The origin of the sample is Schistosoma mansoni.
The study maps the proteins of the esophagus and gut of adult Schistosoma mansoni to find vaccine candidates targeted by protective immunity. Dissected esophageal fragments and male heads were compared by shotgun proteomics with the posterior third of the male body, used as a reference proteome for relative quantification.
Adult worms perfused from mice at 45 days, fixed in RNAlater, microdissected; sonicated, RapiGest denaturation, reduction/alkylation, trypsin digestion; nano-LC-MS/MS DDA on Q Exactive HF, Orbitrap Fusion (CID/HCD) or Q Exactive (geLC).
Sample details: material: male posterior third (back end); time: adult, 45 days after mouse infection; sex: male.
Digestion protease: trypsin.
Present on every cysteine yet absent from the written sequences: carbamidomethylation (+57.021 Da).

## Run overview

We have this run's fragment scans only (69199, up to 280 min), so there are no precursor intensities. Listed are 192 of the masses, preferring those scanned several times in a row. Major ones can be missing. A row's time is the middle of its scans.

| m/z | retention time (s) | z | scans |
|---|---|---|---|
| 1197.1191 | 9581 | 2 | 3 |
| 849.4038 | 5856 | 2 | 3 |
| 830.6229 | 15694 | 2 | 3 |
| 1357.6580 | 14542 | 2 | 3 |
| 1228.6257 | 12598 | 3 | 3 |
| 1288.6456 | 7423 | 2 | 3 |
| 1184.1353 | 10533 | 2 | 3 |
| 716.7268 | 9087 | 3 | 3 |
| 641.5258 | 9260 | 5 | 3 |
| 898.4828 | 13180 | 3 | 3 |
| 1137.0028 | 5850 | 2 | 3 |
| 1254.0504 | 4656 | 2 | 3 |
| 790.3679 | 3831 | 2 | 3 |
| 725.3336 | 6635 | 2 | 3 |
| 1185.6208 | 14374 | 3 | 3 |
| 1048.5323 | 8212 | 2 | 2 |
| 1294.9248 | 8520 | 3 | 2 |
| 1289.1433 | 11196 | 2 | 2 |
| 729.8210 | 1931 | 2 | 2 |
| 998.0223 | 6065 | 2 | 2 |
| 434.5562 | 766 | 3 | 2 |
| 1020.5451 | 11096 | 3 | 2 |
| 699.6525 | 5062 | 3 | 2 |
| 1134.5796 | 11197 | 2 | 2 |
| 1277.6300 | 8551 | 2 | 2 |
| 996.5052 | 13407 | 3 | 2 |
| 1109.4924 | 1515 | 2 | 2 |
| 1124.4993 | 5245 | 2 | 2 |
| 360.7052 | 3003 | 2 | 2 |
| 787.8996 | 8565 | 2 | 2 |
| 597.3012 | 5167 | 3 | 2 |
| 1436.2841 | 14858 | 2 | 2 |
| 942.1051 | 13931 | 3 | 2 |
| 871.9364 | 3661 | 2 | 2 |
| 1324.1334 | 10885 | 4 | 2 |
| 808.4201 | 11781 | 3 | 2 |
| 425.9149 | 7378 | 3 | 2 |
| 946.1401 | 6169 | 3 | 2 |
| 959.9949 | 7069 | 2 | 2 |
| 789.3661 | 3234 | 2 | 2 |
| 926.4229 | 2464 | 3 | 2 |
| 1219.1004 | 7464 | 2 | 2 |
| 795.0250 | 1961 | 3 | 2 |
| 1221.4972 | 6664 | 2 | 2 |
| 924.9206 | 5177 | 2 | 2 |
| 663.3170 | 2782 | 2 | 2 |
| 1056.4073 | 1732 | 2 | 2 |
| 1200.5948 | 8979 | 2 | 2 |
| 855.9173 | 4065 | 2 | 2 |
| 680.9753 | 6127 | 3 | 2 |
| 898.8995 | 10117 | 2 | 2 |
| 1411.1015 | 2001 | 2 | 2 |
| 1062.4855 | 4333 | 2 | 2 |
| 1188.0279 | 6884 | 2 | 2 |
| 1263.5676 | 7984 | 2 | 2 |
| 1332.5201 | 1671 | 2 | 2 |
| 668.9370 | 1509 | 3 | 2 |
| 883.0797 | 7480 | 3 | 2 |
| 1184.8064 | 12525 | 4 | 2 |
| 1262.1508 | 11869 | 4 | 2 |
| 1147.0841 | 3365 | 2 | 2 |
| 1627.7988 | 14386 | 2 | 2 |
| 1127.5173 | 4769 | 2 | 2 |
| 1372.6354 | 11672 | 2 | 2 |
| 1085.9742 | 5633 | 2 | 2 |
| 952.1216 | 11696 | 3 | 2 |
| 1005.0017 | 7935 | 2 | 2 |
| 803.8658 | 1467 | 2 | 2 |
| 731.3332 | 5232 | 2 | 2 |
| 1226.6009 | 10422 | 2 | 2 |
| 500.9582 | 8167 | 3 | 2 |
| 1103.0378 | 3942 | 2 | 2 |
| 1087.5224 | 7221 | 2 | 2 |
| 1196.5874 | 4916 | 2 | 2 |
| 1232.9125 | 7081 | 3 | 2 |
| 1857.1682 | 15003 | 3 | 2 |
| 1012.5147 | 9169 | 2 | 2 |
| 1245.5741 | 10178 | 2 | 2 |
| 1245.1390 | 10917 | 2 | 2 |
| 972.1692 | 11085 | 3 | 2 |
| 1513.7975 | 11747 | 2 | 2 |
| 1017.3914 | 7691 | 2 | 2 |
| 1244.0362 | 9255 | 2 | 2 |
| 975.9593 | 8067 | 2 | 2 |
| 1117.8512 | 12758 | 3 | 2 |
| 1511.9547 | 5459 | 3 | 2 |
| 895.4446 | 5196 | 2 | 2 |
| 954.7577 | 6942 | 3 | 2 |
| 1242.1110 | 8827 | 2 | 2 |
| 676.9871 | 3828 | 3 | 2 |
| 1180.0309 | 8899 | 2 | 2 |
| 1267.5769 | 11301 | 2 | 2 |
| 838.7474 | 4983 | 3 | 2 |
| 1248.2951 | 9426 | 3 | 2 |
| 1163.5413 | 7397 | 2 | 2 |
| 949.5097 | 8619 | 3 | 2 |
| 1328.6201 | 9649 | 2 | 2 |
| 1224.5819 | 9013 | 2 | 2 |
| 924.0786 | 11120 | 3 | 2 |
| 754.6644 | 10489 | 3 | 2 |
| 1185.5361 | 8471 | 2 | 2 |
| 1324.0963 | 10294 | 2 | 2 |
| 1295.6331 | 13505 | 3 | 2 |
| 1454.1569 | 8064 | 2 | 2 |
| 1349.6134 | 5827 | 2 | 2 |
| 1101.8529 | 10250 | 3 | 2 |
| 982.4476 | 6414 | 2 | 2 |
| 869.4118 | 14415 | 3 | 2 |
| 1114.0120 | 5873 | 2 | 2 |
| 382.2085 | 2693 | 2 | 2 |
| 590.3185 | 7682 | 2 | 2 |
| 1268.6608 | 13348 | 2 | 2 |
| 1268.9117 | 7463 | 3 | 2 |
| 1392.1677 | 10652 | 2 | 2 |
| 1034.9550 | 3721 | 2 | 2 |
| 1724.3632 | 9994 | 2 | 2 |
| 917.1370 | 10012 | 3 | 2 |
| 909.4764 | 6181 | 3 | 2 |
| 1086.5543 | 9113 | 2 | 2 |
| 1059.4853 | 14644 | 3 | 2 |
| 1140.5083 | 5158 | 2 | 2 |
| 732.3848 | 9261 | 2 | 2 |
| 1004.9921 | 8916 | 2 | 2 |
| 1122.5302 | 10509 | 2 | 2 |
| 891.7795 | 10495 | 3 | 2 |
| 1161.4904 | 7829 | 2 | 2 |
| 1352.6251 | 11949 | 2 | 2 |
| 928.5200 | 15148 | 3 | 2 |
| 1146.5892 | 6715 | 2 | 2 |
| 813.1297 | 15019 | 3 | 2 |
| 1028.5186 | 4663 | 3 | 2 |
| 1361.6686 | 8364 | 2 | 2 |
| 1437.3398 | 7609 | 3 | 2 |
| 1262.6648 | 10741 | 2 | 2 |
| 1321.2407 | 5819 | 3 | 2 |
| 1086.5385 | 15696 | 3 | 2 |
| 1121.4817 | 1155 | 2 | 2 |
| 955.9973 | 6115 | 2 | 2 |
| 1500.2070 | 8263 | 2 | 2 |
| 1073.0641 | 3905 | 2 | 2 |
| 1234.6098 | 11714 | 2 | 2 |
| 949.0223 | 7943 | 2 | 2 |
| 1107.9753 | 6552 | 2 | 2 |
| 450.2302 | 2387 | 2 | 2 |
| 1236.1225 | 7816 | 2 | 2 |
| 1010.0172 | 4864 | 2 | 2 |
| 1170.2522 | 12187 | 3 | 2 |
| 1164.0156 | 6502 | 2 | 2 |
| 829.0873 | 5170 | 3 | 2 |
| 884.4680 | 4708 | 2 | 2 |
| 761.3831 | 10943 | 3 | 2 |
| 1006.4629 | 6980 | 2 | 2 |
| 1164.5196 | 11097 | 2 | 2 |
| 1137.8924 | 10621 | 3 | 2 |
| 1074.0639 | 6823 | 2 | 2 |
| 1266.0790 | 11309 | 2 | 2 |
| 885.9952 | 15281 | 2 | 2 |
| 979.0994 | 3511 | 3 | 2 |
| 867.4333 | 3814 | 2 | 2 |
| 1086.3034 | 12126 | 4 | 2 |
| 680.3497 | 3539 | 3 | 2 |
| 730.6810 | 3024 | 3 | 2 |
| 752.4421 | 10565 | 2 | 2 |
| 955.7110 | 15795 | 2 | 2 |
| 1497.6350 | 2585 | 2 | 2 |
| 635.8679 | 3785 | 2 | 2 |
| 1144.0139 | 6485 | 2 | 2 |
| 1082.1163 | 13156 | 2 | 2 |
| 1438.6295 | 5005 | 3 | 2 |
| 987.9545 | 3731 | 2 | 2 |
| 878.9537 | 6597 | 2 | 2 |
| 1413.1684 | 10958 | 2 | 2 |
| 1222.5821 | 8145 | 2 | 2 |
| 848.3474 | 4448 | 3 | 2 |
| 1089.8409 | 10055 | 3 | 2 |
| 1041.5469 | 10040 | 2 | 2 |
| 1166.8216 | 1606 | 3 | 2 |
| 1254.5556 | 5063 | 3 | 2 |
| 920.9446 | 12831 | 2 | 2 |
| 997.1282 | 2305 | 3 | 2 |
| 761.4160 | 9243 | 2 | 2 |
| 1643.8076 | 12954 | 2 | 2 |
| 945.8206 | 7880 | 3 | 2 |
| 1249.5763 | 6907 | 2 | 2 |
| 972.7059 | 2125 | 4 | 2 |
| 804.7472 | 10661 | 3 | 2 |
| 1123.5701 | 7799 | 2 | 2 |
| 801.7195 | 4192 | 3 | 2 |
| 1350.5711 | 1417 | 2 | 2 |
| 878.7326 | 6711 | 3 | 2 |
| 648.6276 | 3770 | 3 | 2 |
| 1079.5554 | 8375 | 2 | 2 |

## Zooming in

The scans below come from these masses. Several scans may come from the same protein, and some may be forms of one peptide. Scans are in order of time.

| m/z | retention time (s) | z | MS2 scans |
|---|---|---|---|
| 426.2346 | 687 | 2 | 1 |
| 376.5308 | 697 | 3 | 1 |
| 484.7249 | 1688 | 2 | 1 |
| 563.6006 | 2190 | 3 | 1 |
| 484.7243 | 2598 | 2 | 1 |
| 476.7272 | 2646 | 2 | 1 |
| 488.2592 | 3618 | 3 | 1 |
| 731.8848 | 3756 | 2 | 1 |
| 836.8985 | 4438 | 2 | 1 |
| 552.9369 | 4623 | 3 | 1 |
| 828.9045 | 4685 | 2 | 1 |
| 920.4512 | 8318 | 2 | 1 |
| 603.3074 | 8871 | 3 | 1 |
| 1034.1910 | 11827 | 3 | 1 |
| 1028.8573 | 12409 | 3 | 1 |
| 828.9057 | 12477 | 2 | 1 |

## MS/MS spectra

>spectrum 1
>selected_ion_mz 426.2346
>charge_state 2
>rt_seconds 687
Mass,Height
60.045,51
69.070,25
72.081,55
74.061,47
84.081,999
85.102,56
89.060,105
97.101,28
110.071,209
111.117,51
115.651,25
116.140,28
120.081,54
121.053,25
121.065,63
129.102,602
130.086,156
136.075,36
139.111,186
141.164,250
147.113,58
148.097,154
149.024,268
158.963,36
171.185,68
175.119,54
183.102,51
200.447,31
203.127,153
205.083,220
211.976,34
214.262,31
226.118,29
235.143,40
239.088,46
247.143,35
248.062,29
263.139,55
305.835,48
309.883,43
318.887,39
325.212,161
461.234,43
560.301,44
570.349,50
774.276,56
Marked peaks:
V immonium 72.081
K-NH3 immonium 84.081
y1-H2O 129.102
y1-NH3 130.086
Y immonium 136.075
y1 147.113
y4 461.234
y5 560.301
Peptide candidates:
* KYVAENK | favoured
From: Sm 20.8 (Sm 20.8, P91804), if the peptide is right

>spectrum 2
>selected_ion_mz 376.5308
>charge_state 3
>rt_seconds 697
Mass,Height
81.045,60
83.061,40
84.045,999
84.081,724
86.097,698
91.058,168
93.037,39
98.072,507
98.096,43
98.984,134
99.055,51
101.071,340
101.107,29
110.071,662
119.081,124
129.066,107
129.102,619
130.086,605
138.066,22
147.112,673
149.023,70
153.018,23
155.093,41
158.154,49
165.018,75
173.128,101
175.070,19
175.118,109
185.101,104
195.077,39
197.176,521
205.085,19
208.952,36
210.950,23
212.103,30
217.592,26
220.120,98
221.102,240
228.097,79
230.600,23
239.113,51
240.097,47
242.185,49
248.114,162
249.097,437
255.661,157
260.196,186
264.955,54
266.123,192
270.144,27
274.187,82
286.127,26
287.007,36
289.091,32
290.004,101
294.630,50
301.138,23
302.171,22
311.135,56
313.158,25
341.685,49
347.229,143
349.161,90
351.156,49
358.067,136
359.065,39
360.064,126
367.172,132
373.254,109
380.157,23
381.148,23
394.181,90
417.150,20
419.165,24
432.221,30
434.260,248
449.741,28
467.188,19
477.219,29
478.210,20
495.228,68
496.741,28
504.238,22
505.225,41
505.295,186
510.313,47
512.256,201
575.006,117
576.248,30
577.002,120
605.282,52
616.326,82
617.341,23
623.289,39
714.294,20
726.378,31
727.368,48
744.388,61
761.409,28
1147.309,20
Marked peaks:
Q-NH3 immonium 84.045
K-NH3 immonium 84.081
L/I immonium 86.097
Q immonium 101.071
K immonium 101.107
H immonium 110.071
y1-H2O 129.102
y1-NH3 130.086
y1 147.112
b2-H2O 212.103
b4-H2O++ 239.113
y2-H2O 242.185
y2 260.196
y3 347.229
b3-H2O 349.161
b3 367.172
int. QHQ 394.181
y4 434.260
y8++ 449.741
b4-H2O 477.219
b4 495.228
y5 505.295
b5-H2O 605.282
y6-NH3 616.326
b5 623.289
y7-NH3 744.388
y7 761.409
Peptide candidates:
* TQHQQASSLK | secure
From: Sm 20.8 (Sm 20.8, P91804)

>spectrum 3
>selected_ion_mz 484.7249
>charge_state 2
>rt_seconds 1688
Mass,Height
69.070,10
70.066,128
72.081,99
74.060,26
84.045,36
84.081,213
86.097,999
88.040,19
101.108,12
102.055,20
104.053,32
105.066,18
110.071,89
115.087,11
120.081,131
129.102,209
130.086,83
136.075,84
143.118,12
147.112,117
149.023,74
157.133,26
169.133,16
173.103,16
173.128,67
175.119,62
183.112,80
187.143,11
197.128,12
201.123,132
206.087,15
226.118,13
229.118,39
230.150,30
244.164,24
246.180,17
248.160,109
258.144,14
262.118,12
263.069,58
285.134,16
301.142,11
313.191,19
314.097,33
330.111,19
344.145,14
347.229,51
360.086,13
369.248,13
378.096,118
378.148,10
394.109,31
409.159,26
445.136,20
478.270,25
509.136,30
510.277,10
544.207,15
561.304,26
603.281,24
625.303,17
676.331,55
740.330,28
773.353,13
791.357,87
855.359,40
Marked peaks:
V immonium 72.081
T immonium 74.060
K-NH3 immonium 84.081
L/I immonium 86.097
D immonium 88.040
K immonium 101.108
M immonium 104.053
y1-H2O 129.102
y1-NH3 130.086
y1 147.112
a2 201.123
b2 229.118
y2-H2O 230.150
y2 248.160
int. DM[+15.9949] 263.069
b3 344.145
y3 347.229
int. DDM[+15.9949] 378.096
int. M[+15.9949]MV 378.148
int. DM[+15.9949]M 394.109
y4 478.270
int. DDM[+15.9949]M 509.136
y5-CH4SO 561.304
y5 625.303
y6-CH4SO 676.331
y6 740.330
y7-CH4SO 791.357
y7 855.359
Peptide candidates:
* LDDM[+15.9949]MVTK | probable
* LDDMM[+15.9949]VTK | outside chance
These differ only in where the modification sits.
From: Sm 20.8 (Sm 20.8, P91804)

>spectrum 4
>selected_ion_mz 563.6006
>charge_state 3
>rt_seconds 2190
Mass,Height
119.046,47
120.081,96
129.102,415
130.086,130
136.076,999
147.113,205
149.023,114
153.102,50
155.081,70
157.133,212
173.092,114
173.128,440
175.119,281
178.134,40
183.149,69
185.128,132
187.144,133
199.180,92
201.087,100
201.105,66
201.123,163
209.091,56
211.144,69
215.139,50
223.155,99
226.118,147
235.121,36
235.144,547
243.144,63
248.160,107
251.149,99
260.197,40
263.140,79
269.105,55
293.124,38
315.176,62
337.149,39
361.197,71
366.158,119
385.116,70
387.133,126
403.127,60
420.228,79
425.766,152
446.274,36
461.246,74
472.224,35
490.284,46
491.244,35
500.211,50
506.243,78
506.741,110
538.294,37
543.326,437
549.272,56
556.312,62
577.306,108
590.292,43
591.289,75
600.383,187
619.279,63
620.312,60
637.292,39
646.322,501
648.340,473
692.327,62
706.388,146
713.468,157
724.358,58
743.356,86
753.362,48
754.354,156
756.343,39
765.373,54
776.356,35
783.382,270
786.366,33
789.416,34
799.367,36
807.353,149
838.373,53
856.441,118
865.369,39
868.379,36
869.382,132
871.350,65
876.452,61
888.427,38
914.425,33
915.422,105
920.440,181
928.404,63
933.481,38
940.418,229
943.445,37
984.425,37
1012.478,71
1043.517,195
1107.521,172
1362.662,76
Marked peaks:
y1-H2O 129.102
y1-NH3 130.086
Y immonium 136.076
y1 147.113
a2 235.144
y2 248.160
b2 263.140
y6-CH4SO 692.327
y13-H2O++ 754.354
y7-CH4SO 807.353
y7 871.350
y8-CH4SO 920.440
b8 933.481
y8 984.425
y12-CH4SO 1362.662
Peptide candidates:
* YVAENKLDDM[+15.9949]M[+15.9949]VTK | probable
From: Sm 20.8 (Sm 20.8, P91804)

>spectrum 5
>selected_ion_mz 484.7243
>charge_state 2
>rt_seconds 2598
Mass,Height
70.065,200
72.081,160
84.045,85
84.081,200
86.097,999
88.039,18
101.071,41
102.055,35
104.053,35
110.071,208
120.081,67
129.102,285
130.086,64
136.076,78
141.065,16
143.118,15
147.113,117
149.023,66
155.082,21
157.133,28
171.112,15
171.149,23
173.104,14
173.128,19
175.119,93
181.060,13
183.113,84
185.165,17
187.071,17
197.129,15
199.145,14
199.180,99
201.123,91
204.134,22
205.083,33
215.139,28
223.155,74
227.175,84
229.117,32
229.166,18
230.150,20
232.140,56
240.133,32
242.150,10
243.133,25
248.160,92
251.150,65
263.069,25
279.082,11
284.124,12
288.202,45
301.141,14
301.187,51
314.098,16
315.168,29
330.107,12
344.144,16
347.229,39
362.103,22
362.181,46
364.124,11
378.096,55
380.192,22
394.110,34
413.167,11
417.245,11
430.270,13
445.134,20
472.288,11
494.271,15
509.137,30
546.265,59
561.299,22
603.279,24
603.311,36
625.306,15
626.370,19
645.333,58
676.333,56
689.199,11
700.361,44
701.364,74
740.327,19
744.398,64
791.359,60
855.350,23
The same precursor as scan 3, but 15 min later. A modification may sit on another residue here, which would move the fragments between the two sites. Recurring here: that scan's b2, b3, y1, y2, y3, y5, y6 and y7.
Marked peaks:
V immonium 72.081
K-NH3 immonium 84.081
L/I immonium 86.097
D immonium 88.039
M immonium 104.053
y1-H2O 129.102
y1-NH3 130.086
y1 147.113
a2 201.123
b2 229.117
y2-H2O 230.150
y2 248.160
b3 344.144
y3 347.229
int. DDM 362.103
int. DMM[+15.9949] 394.110
y4 494.271
int. DDMM[+15.9949] 509.137
y5 625.306
y6-CH4SO 676.333
y6 740.327
y7-CH4SO 791.359
y7 855.350
Peptide candidates:
* LDDMM[+15.9949]VTK | favoured
* LDDM[+15.9949]MVTK | outside chance
These differ only in where the modification sits.
From: Sm 20.8 (Sm 20.8, P91804)
Likely co-fragmented peptide: HLELQKPGEELR/3 at m/z 483.60, with y1 175.119, b2 251.150, y2 288.202, b3 380.192, y3 417.245, y5 603.311, y6 700.361

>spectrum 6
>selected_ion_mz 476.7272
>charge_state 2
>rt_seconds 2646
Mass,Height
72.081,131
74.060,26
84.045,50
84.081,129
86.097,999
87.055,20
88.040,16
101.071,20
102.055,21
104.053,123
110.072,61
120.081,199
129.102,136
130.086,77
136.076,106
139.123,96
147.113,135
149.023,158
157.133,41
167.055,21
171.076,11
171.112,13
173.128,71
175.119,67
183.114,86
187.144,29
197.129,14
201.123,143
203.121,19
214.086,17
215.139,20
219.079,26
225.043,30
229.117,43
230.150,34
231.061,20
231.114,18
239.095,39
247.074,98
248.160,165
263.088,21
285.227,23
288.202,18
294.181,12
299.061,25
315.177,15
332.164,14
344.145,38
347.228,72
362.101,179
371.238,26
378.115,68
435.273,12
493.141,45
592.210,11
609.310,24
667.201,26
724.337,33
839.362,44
Relative to scan 3, the neutral mass is about 16.00 Da lighter. Recurring here: that scan's b2, b3, y1, y2 and y3. Shifted by that mass: that scan's y5 to 609.310, y6 to 724.337, y7 to 839.362.
Marked peaks:
V immonium 72.081
T immonium 74.060
K-NH3 immonium 84.081
L/I immonium 86.097
D immonium 88.040
M immonium 104.053
y1-H2O 129.102
y1-NH3 130.086
y1 147.113
a2 201.123
int. MV-CO 203.121
int. DM-CO 219.079
b2 229.117
y2-H2O 230.150
int. DD 231.061
int. MV 231.114
int. DM 247.074
y2 248.160
int. MM 263.088
int. MVT 332.164
b3 344.145
y3 347.228
int. DDM 362.101
int. DMM 378.115
int. DDMM 493.141
y5 609.310
y6 724.337
y7 839.362
Peptide candidates:
* LDDMMVTK | secure
From: Sm 20.8 (Sm 20.8, P91804)

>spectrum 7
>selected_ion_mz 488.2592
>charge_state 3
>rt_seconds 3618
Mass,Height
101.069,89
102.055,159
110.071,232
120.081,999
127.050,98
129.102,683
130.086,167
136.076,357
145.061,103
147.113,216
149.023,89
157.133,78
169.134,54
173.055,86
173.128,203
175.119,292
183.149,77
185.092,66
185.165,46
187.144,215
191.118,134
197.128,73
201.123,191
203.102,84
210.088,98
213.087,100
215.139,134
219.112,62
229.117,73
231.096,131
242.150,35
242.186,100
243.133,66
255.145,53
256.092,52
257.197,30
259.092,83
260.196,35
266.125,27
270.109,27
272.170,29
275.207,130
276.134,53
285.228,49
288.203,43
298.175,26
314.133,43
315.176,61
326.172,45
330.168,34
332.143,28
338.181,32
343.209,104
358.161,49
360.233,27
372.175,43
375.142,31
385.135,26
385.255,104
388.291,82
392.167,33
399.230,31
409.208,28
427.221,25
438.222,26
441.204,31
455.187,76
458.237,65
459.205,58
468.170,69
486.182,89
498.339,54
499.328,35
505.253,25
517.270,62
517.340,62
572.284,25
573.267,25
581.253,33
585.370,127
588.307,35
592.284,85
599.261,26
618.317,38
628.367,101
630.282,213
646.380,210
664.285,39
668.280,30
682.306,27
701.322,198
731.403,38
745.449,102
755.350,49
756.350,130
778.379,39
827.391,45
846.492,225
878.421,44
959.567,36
Marked peaks:
E immonium 102.055
y1-H2O 129.102
y1-NH3 130.086
a2 145.061
y1 147.113
b2 173.055
b3-H2O 256.092
y2-H2O 257.197
y2 275.207
y5-NH3++ 315.176
b4-H2O 385.135
y3 388.291
b5-H2O 486.182
y4-H2O 499.328
y4 517.340
b6-H2O 599.261
y5-H2O 628.367
y5 646.380
y6 745.449
y7 846.492
y8 959.567
Peptide candidates:
* DGTETITVEELKK | secure
From: Sm 20.8 (Sm 20.8, P91804)

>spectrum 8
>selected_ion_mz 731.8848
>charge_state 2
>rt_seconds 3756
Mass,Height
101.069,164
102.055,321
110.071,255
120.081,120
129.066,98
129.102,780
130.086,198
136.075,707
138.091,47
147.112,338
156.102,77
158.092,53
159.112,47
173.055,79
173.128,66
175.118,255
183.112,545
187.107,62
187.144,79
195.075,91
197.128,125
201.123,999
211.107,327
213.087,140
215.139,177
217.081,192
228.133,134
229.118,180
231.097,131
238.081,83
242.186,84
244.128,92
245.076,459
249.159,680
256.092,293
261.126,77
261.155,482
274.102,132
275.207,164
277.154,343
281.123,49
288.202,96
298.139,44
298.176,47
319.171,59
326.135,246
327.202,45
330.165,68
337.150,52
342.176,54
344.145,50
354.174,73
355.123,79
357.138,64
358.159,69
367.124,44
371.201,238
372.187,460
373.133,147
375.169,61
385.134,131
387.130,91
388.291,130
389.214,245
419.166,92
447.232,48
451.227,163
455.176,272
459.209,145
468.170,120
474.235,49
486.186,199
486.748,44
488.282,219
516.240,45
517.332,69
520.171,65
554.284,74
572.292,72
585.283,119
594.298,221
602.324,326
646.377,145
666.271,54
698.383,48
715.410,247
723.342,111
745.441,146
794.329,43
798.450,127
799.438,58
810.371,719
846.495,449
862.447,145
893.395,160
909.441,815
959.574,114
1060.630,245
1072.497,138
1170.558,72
The same neutral mass as scan 7, in a different charge state, but 2 min later. Recurring here: scan 7's y1, y2, y3, y4, y5, y6, y7 and y8.
Marked peaks:
E immonium 102.055
y1-H2O 129.102
y1-NH3 130.086
y1 147.112
b2 173.055
b3-H2O 256.092
b3 274.102
y2 275.207
b4-H2O 385.134
y3 388.291
b5-H2O 486.186
y4 517.332
y5 646.377
y6 745.441
y7 846.495
y8 959.574
y9 1060.630
b11-H2O 1170.558
Peptide candidates:
* DGTETITVEELKK | secure
From: Sm 20.8 (Sm 20.8, P91804)
Likely co-fragmented peptide: EVDEQM[+15.9949]LNVQNK/2 at m/z 731.85, with b2 229.118, y2 261.155, b3 344.145, y3 389.214, y4 488.282, y5 602.324, y6 715.410, y7 862.447

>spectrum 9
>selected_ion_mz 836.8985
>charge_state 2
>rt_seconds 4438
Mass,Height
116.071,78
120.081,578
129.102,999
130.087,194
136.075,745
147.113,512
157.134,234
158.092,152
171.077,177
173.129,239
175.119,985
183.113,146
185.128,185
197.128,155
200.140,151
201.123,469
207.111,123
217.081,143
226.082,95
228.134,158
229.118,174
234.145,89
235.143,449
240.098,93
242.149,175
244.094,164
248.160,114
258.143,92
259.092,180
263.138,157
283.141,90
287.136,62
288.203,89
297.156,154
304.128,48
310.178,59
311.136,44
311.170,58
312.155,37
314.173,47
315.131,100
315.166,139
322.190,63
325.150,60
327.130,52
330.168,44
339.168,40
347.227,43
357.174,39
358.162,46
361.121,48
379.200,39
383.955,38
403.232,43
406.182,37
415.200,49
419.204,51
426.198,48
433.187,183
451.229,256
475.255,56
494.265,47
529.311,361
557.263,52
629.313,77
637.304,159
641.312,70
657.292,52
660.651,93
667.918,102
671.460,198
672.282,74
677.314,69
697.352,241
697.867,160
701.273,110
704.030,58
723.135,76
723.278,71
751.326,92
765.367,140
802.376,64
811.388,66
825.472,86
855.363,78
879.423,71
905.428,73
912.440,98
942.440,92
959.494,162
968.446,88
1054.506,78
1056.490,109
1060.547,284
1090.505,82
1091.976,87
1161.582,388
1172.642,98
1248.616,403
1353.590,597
Relative to scan 4, this peptide measures about 16.00 Da lighter. Recurring here: scan 4's b2, y1 and y2. Moved by the same mass: that scan's y7 to 855.363, y8 to 968.446.
Marked peaks:
y1-H2O 129.102
y1-NH3 130.087
Y immonium 136.075
y1 147.113
a2 235.143
y2 248.160
b2 263.138
y3 347.227
y4 494.265
y7 855.363
y8 968.446
Peptide candidates:
* YVAENKLDDMM[+15.9949]VTK | probable
* YVAENKLDDM[+15.9949]MVTK | outside chance
These differ only in where the modification sits.
From: Sm 20.8 (Sm 20.8, P91804)

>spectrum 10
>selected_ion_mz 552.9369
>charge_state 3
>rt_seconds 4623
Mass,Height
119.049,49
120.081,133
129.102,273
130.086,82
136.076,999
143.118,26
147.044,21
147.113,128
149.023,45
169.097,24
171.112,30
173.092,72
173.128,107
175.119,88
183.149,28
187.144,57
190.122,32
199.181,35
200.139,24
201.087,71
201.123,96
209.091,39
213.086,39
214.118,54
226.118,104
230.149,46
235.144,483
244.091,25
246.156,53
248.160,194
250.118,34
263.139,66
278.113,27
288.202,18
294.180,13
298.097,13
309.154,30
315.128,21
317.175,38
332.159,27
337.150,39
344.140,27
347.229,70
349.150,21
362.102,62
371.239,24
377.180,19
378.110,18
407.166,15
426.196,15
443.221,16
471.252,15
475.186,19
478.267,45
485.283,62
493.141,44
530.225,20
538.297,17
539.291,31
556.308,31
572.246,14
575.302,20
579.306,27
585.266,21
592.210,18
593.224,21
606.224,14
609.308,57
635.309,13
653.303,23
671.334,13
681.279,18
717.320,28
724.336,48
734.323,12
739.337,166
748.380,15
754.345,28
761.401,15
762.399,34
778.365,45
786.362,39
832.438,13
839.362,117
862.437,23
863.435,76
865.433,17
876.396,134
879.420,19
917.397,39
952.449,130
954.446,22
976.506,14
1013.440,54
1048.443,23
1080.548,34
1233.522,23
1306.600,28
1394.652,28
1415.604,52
Relative to scan 9, this peptide measures about 15.99 Da lighter. The peaks in common include that scan's b2, y1, y2 and y3. Moved by the same mass: that scan's y4 to 478.267, y7 to 839.362, y8 to 952.449.
Marked peaks:
y1-H2O 129.102
y1-NH3 130.086
Y immonium 136.076
int. VA-CO 143.118
y1 147.113
int. VA 171.112
int. AE-CO 173.092
int. VT-CO 173.128
int. AE 201.087
int. VT 201.123
y2-H2O 230.149
a2 235.144
int. EN 244.091
y2 248.160
b2 263.139
int. AEN 315.128
y3 347.229
int. DDM 362.102
int. AENK 443.221
int. NKLD 471.252
int. LDDM 475.186
y4 478.267
int. DDMM 493.141
y5 609.308
y6 724.336
y7 839.362
y8 952.449
y9 1080.548
y11-NH3 1306.600
y12 1394.652
Peptide candidates:
* YVAENKLDDMMVTK | secure
From: Sm 20.8 (Sm 20.8, P91804)

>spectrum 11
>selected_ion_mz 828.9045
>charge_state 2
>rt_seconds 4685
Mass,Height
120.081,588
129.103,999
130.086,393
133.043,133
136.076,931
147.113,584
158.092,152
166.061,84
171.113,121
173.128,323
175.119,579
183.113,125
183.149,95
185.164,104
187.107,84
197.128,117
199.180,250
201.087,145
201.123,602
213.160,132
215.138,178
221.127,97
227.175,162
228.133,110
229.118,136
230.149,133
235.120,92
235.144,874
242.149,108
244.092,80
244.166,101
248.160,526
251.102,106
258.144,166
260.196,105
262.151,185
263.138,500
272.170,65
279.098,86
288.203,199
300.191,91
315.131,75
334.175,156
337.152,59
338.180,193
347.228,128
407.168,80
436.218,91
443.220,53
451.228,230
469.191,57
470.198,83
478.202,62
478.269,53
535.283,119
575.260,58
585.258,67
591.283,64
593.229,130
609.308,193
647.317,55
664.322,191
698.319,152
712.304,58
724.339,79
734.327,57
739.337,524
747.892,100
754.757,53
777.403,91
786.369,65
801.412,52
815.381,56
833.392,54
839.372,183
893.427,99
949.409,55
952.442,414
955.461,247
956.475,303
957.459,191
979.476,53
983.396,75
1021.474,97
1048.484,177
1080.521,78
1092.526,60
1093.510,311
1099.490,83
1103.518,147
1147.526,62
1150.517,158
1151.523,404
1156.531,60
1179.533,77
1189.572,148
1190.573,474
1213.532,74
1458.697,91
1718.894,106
The same neutral mass as scan 10, at another charge. The peaks in common include that scan's b2, y1, y2, y3, y4, y5, y6 and y8.
Marked peaks:
y1-H2O 129.103
y1-NH3 130.086
Y immonium 136.076
y1 147.113
y2-H2O 230.149
a2 235.144
y2 248.160
b2 263.138
int. AEN 315.131
b3 334.175
y3 347.228
y4 478.269
y5 609.308
y6 724.339
b7-NH3 801.412
y8 952.442
b9 1048.484
b10 1179.533
Peptide candidates:
* YVAENKLDDMMVTK | secure
From: Sm 20.8 (Sm 20.8, P91804)
Likely co-fragmented peptide: FGTCPHGGYGLGFER/2 at m/z 827.87, with y1 175.119, y3 451.228, y9 955.461, y10 1092.526, y11 1189.572

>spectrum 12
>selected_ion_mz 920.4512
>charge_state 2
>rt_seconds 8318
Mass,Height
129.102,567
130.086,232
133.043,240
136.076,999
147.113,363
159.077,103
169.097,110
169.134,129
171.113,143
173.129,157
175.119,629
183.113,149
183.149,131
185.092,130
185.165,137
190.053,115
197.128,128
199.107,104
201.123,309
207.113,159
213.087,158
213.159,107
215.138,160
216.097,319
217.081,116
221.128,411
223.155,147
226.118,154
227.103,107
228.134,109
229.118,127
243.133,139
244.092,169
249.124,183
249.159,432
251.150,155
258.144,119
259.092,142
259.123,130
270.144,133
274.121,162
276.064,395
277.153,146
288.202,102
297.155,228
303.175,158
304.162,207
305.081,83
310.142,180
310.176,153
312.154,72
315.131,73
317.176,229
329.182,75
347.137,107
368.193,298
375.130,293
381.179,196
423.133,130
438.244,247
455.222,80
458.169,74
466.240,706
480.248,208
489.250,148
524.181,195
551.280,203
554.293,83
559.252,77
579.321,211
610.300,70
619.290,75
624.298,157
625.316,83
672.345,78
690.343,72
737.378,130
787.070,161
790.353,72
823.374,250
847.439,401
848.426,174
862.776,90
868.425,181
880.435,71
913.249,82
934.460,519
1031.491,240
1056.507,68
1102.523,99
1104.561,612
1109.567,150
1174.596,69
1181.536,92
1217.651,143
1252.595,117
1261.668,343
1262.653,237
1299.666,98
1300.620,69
Marked peaks:
y1-H2O 129.102
y1-NH3 130.086
C(cam) immonium 133.043
y1 147.113
a2 221.128
b2 249.124
int. GLS 258.144
int. PAQ 297.155
y2 310.142
int. PAQA 368.193
int. CDV 375.130
y3 381.179
int. FCD 423.133
y4 480.248
b4 524.181
y5 551.280
y8 847.439
y9 934.460
y11 1104.561
y12 1217.651
Peptide candidates:
* TFCDVLGLSPAQAVAM[+31.9898]K | probable
From: Sm 20.8 (Sm 20.8, P91804)

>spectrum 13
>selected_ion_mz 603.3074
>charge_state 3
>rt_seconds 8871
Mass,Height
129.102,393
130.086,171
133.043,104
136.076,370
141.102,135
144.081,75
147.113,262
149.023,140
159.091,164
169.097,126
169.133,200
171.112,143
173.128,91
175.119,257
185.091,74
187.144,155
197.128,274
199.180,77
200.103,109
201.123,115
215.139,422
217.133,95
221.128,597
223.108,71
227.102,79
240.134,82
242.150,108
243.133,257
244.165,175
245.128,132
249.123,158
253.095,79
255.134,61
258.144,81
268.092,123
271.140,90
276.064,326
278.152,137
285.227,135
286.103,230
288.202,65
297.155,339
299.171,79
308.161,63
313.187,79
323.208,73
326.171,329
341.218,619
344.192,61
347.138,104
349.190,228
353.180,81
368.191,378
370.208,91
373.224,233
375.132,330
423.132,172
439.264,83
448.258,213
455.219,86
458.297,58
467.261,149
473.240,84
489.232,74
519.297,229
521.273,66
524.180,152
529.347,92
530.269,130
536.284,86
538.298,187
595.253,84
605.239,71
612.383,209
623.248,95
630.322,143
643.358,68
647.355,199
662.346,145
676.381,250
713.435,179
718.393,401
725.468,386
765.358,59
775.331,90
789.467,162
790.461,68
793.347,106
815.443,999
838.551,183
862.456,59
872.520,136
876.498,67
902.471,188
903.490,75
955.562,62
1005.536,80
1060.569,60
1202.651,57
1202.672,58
Compared with scan 12, this peptide measures about 31.99 Da lighter. The peaks in common include scan 12's b2, b4 and y1. Moved by the same mass: scan 12's y2 to 278.152, y3 to 349.190, y4 to 448.258, y5 to 519.297, y8 to 815.443.
Marked peaks:
y1-H2O 129.102
y1-NH3 130.086
C(cam) immonium 133.043
y1 147.113
a2 221.128
int. GLS-H2O 240.134
int. AVA 242.150
b2 249.123
int. GLS 258.144
int. AQA 271.140
y2 278.152
int. PAQ 297.155
int. QAV 299.171
y3 349.190
int. PAQA 368.191
int. AQAV 370.208
int. CDV 375.132
int. FCD 423.132
y4 448.258
y14+++ 467.261
y5 519.297
b4 524.180
int. PAQAVA 538.298
a5 595.253
b5-H2O 605.239
b5 623.248
y6-NH3 630.322
y6 647.355
y7 718.393
a7 765.358
b7 793.347
y8 815.443
y9 902.471
Peptide candidates:
* TFCDVLGLSPAQAVAMK | secure
From: Sm 20.8 (Sm 20.8, P91804)
Likely co-fragmented peptide: IEITFPVEYPFKPPK/3 at m/z 602.33, with b2 243.133, y2 244.165, y3 341.218, y6 713.435, y7 876.498, y8 1005.536

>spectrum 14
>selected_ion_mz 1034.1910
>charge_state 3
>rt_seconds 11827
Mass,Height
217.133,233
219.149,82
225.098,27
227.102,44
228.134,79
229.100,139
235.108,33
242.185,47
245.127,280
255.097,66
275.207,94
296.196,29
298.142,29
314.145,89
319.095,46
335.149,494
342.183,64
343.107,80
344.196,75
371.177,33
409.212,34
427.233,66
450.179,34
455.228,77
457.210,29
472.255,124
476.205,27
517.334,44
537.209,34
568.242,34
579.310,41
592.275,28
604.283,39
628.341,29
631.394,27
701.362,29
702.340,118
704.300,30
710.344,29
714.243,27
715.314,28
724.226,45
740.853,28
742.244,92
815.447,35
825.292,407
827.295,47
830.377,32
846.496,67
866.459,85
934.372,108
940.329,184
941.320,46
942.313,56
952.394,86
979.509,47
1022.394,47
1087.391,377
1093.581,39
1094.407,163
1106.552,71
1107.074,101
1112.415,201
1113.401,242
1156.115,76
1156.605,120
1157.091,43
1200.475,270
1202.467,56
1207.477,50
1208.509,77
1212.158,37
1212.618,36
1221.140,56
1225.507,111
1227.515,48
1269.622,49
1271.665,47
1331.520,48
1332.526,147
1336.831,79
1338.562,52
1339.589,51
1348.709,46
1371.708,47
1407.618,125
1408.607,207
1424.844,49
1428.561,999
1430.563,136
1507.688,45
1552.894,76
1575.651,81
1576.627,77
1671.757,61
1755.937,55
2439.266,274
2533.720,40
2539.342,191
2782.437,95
Relative to scan 7, this peptide measures about 1637.80 Da heavier. Shared peaks include scan 7's y2, y4 and y7.
Marked peaks:
b2-CH4SO 255.097
y2 275.207
b2 319.095
y4 517.334
y7 846.496
y20++ 1156.115
y21 2439.266
y24 2782.437
Peptide candidates:
* [+42.0106]-M[+15.9949]EPFVQVFFAIDRDGTETITVEELKK | uncertain
From: Sm 20.8 (Sm 20.8, P91804), if the peptide is right

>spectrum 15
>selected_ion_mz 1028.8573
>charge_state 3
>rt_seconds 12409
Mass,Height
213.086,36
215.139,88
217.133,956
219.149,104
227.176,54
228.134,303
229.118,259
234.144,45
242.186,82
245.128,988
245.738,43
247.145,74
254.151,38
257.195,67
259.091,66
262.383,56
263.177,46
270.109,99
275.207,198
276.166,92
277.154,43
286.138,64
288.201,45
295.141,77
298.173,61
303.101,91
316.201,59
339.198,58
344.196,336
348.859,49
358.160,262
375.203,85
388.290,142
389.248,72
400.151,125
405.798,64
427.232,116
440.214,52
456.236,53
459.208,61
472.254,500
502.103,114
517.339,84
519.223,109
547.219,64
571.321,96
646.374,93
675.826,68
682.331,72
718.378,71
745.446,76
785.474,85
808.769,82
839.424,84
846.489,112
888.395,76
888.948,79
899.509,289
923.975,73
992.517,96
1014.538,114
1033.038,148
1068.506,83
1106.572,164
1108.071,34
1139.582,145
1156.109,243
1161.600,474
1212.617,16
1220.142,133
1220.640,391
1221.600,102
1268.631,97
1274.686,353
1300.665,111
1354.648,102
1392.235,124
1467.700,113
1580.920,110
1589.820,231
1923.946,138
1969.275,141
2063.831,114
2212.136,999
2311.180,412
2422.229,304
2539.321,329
Relative to scan 7, the neutral mass is about 1621.79 Da heavier. Shared peaks include scan 7's y2, y3, y5, y6 and y7.
Marked peaks:
y2-H2O 257.195
y2 275.207
b2 303.101
int. PFV 344.196
int. VEE 358.160
int. FVQ 375.203
y3 388.290
b3 400.151
int. TVEE 459.208
int. PFVQ 472.254
a4 519.223
b4 547.219
int. PFVQV 571.321
y5 646.374
y6 745.446
y7 846.489
y18++ 1033.038
y19++ 1106.572
y20++ 1156.109
y21++ 1220.142
y19 2212.136
y21-NH3 2422.229
Peptide candidates:
* [+42.0106]-MEPFVQVFFAIDRDGTETITVEELKK | secure
From: Sm 20.8 (Sm 20.8, P91804)

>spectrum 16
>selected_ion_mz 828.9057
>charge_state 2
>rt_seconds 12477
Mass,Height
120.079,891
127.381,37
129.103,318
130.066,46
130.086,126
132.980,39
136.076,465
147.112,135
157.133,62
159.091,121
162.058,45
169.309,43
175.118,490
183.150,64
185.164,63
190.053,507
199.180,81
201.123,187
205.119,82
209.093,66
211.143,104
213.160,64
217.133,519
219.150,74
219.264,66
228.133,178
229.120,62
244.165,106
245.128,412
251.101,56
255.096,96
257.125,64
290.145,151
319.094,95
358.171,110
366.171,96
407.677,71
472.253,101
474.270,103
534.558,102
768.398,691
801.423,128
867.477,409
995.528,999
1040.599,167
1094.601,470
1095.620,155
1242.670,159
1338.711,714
Marked peaks:
F immonium 120.079
a1 162.058
y1 175.118
b1 190.053
int. ID-CO 201.123
int. PF-CO 217.133
int. VQ 228.133
int. ID 229.120
int. PF 245.128
b2-CH4SO 255.096
y2 290.145
b2 319.094
int. PFVQ 472.253
y4 474.270
y6 768.398
y7 867.477
y8 995.528
y9 1094.601
y11 1338.711
Peptide candidates:
* [+42.0106]-M[+15.9949]EPFVQVFFAIDR | secure
From: Sm 20.8 (Sm 20.8, P91804)

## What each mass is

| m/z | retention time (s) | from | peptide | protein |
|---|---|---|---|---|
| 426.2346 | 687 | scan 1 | KYVAENK (uncertain) | Sm 20.8, if the peptide is right |
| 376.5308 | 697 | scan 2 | TQHQQASSLK | Sm 20.8 |
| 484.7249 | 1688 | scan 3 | LDDM[+15.9949]MVTK (site uncertain) | Sm 20.8 |
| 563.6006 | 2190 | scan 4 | YVAENKLDDM[+15.9949]M[+15.9949]VTK | Sm 20.8 |
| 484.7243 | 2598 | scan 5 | LDDMM[+15.9949]VTK (site uncertain) | Sm 20.8 |
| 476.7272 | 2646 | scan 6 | LDDMMVTK | Sm 20.8 |
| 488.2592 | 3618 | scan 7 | DGTETITVEELKK | Sm 20.8 |
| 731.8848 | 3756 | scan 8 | DGTETITVEELKK | Sm 20.8 |
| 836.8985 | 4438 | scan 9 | YVAENKLDDMM[+15.9949]VTK (site uncertain) | Sm 20.8 |
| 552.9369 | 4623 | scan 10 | YVAENKLDDMMVTK | Sm 20.8 |
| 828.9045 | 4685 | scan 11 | YVAENKLDDMMVTK | Sm 20.8 |
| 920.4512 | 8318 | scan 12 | TFCDVLGLSPAQAVAM[+31.9898]K | Sm 20.8 |
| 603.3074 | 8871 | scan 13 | TFCDVLGLSPAQAVAMK | Sm 20.8 |
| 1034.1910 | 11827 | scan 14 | [+42.0106]-M[+15.9949]EPFVQVFFAIDRDGTETITVEELKK (uncertain) | Sm 20.8, if the peptide is right |
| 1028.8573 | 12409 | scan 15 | [+42.0106]-MEPFVQVFFAIDRDGTETITVEELKK | Sm 20.8 |
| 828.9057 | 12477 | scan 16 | [+42.0106]-M[+15.9949]EPFVQVFFAIDR | Sm 20.8 |

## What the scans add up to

- Scans 2, 3, 4, 5, 6, 7, 8, 9, 10, 11, 12, 13, 15 and 16: 7 peptides of Sm 20.8 (Sm 20.8, P91804). These scans cover residues 1-40 and 57-83 of its 181 residues. Scans 1 and 14 may belong here too.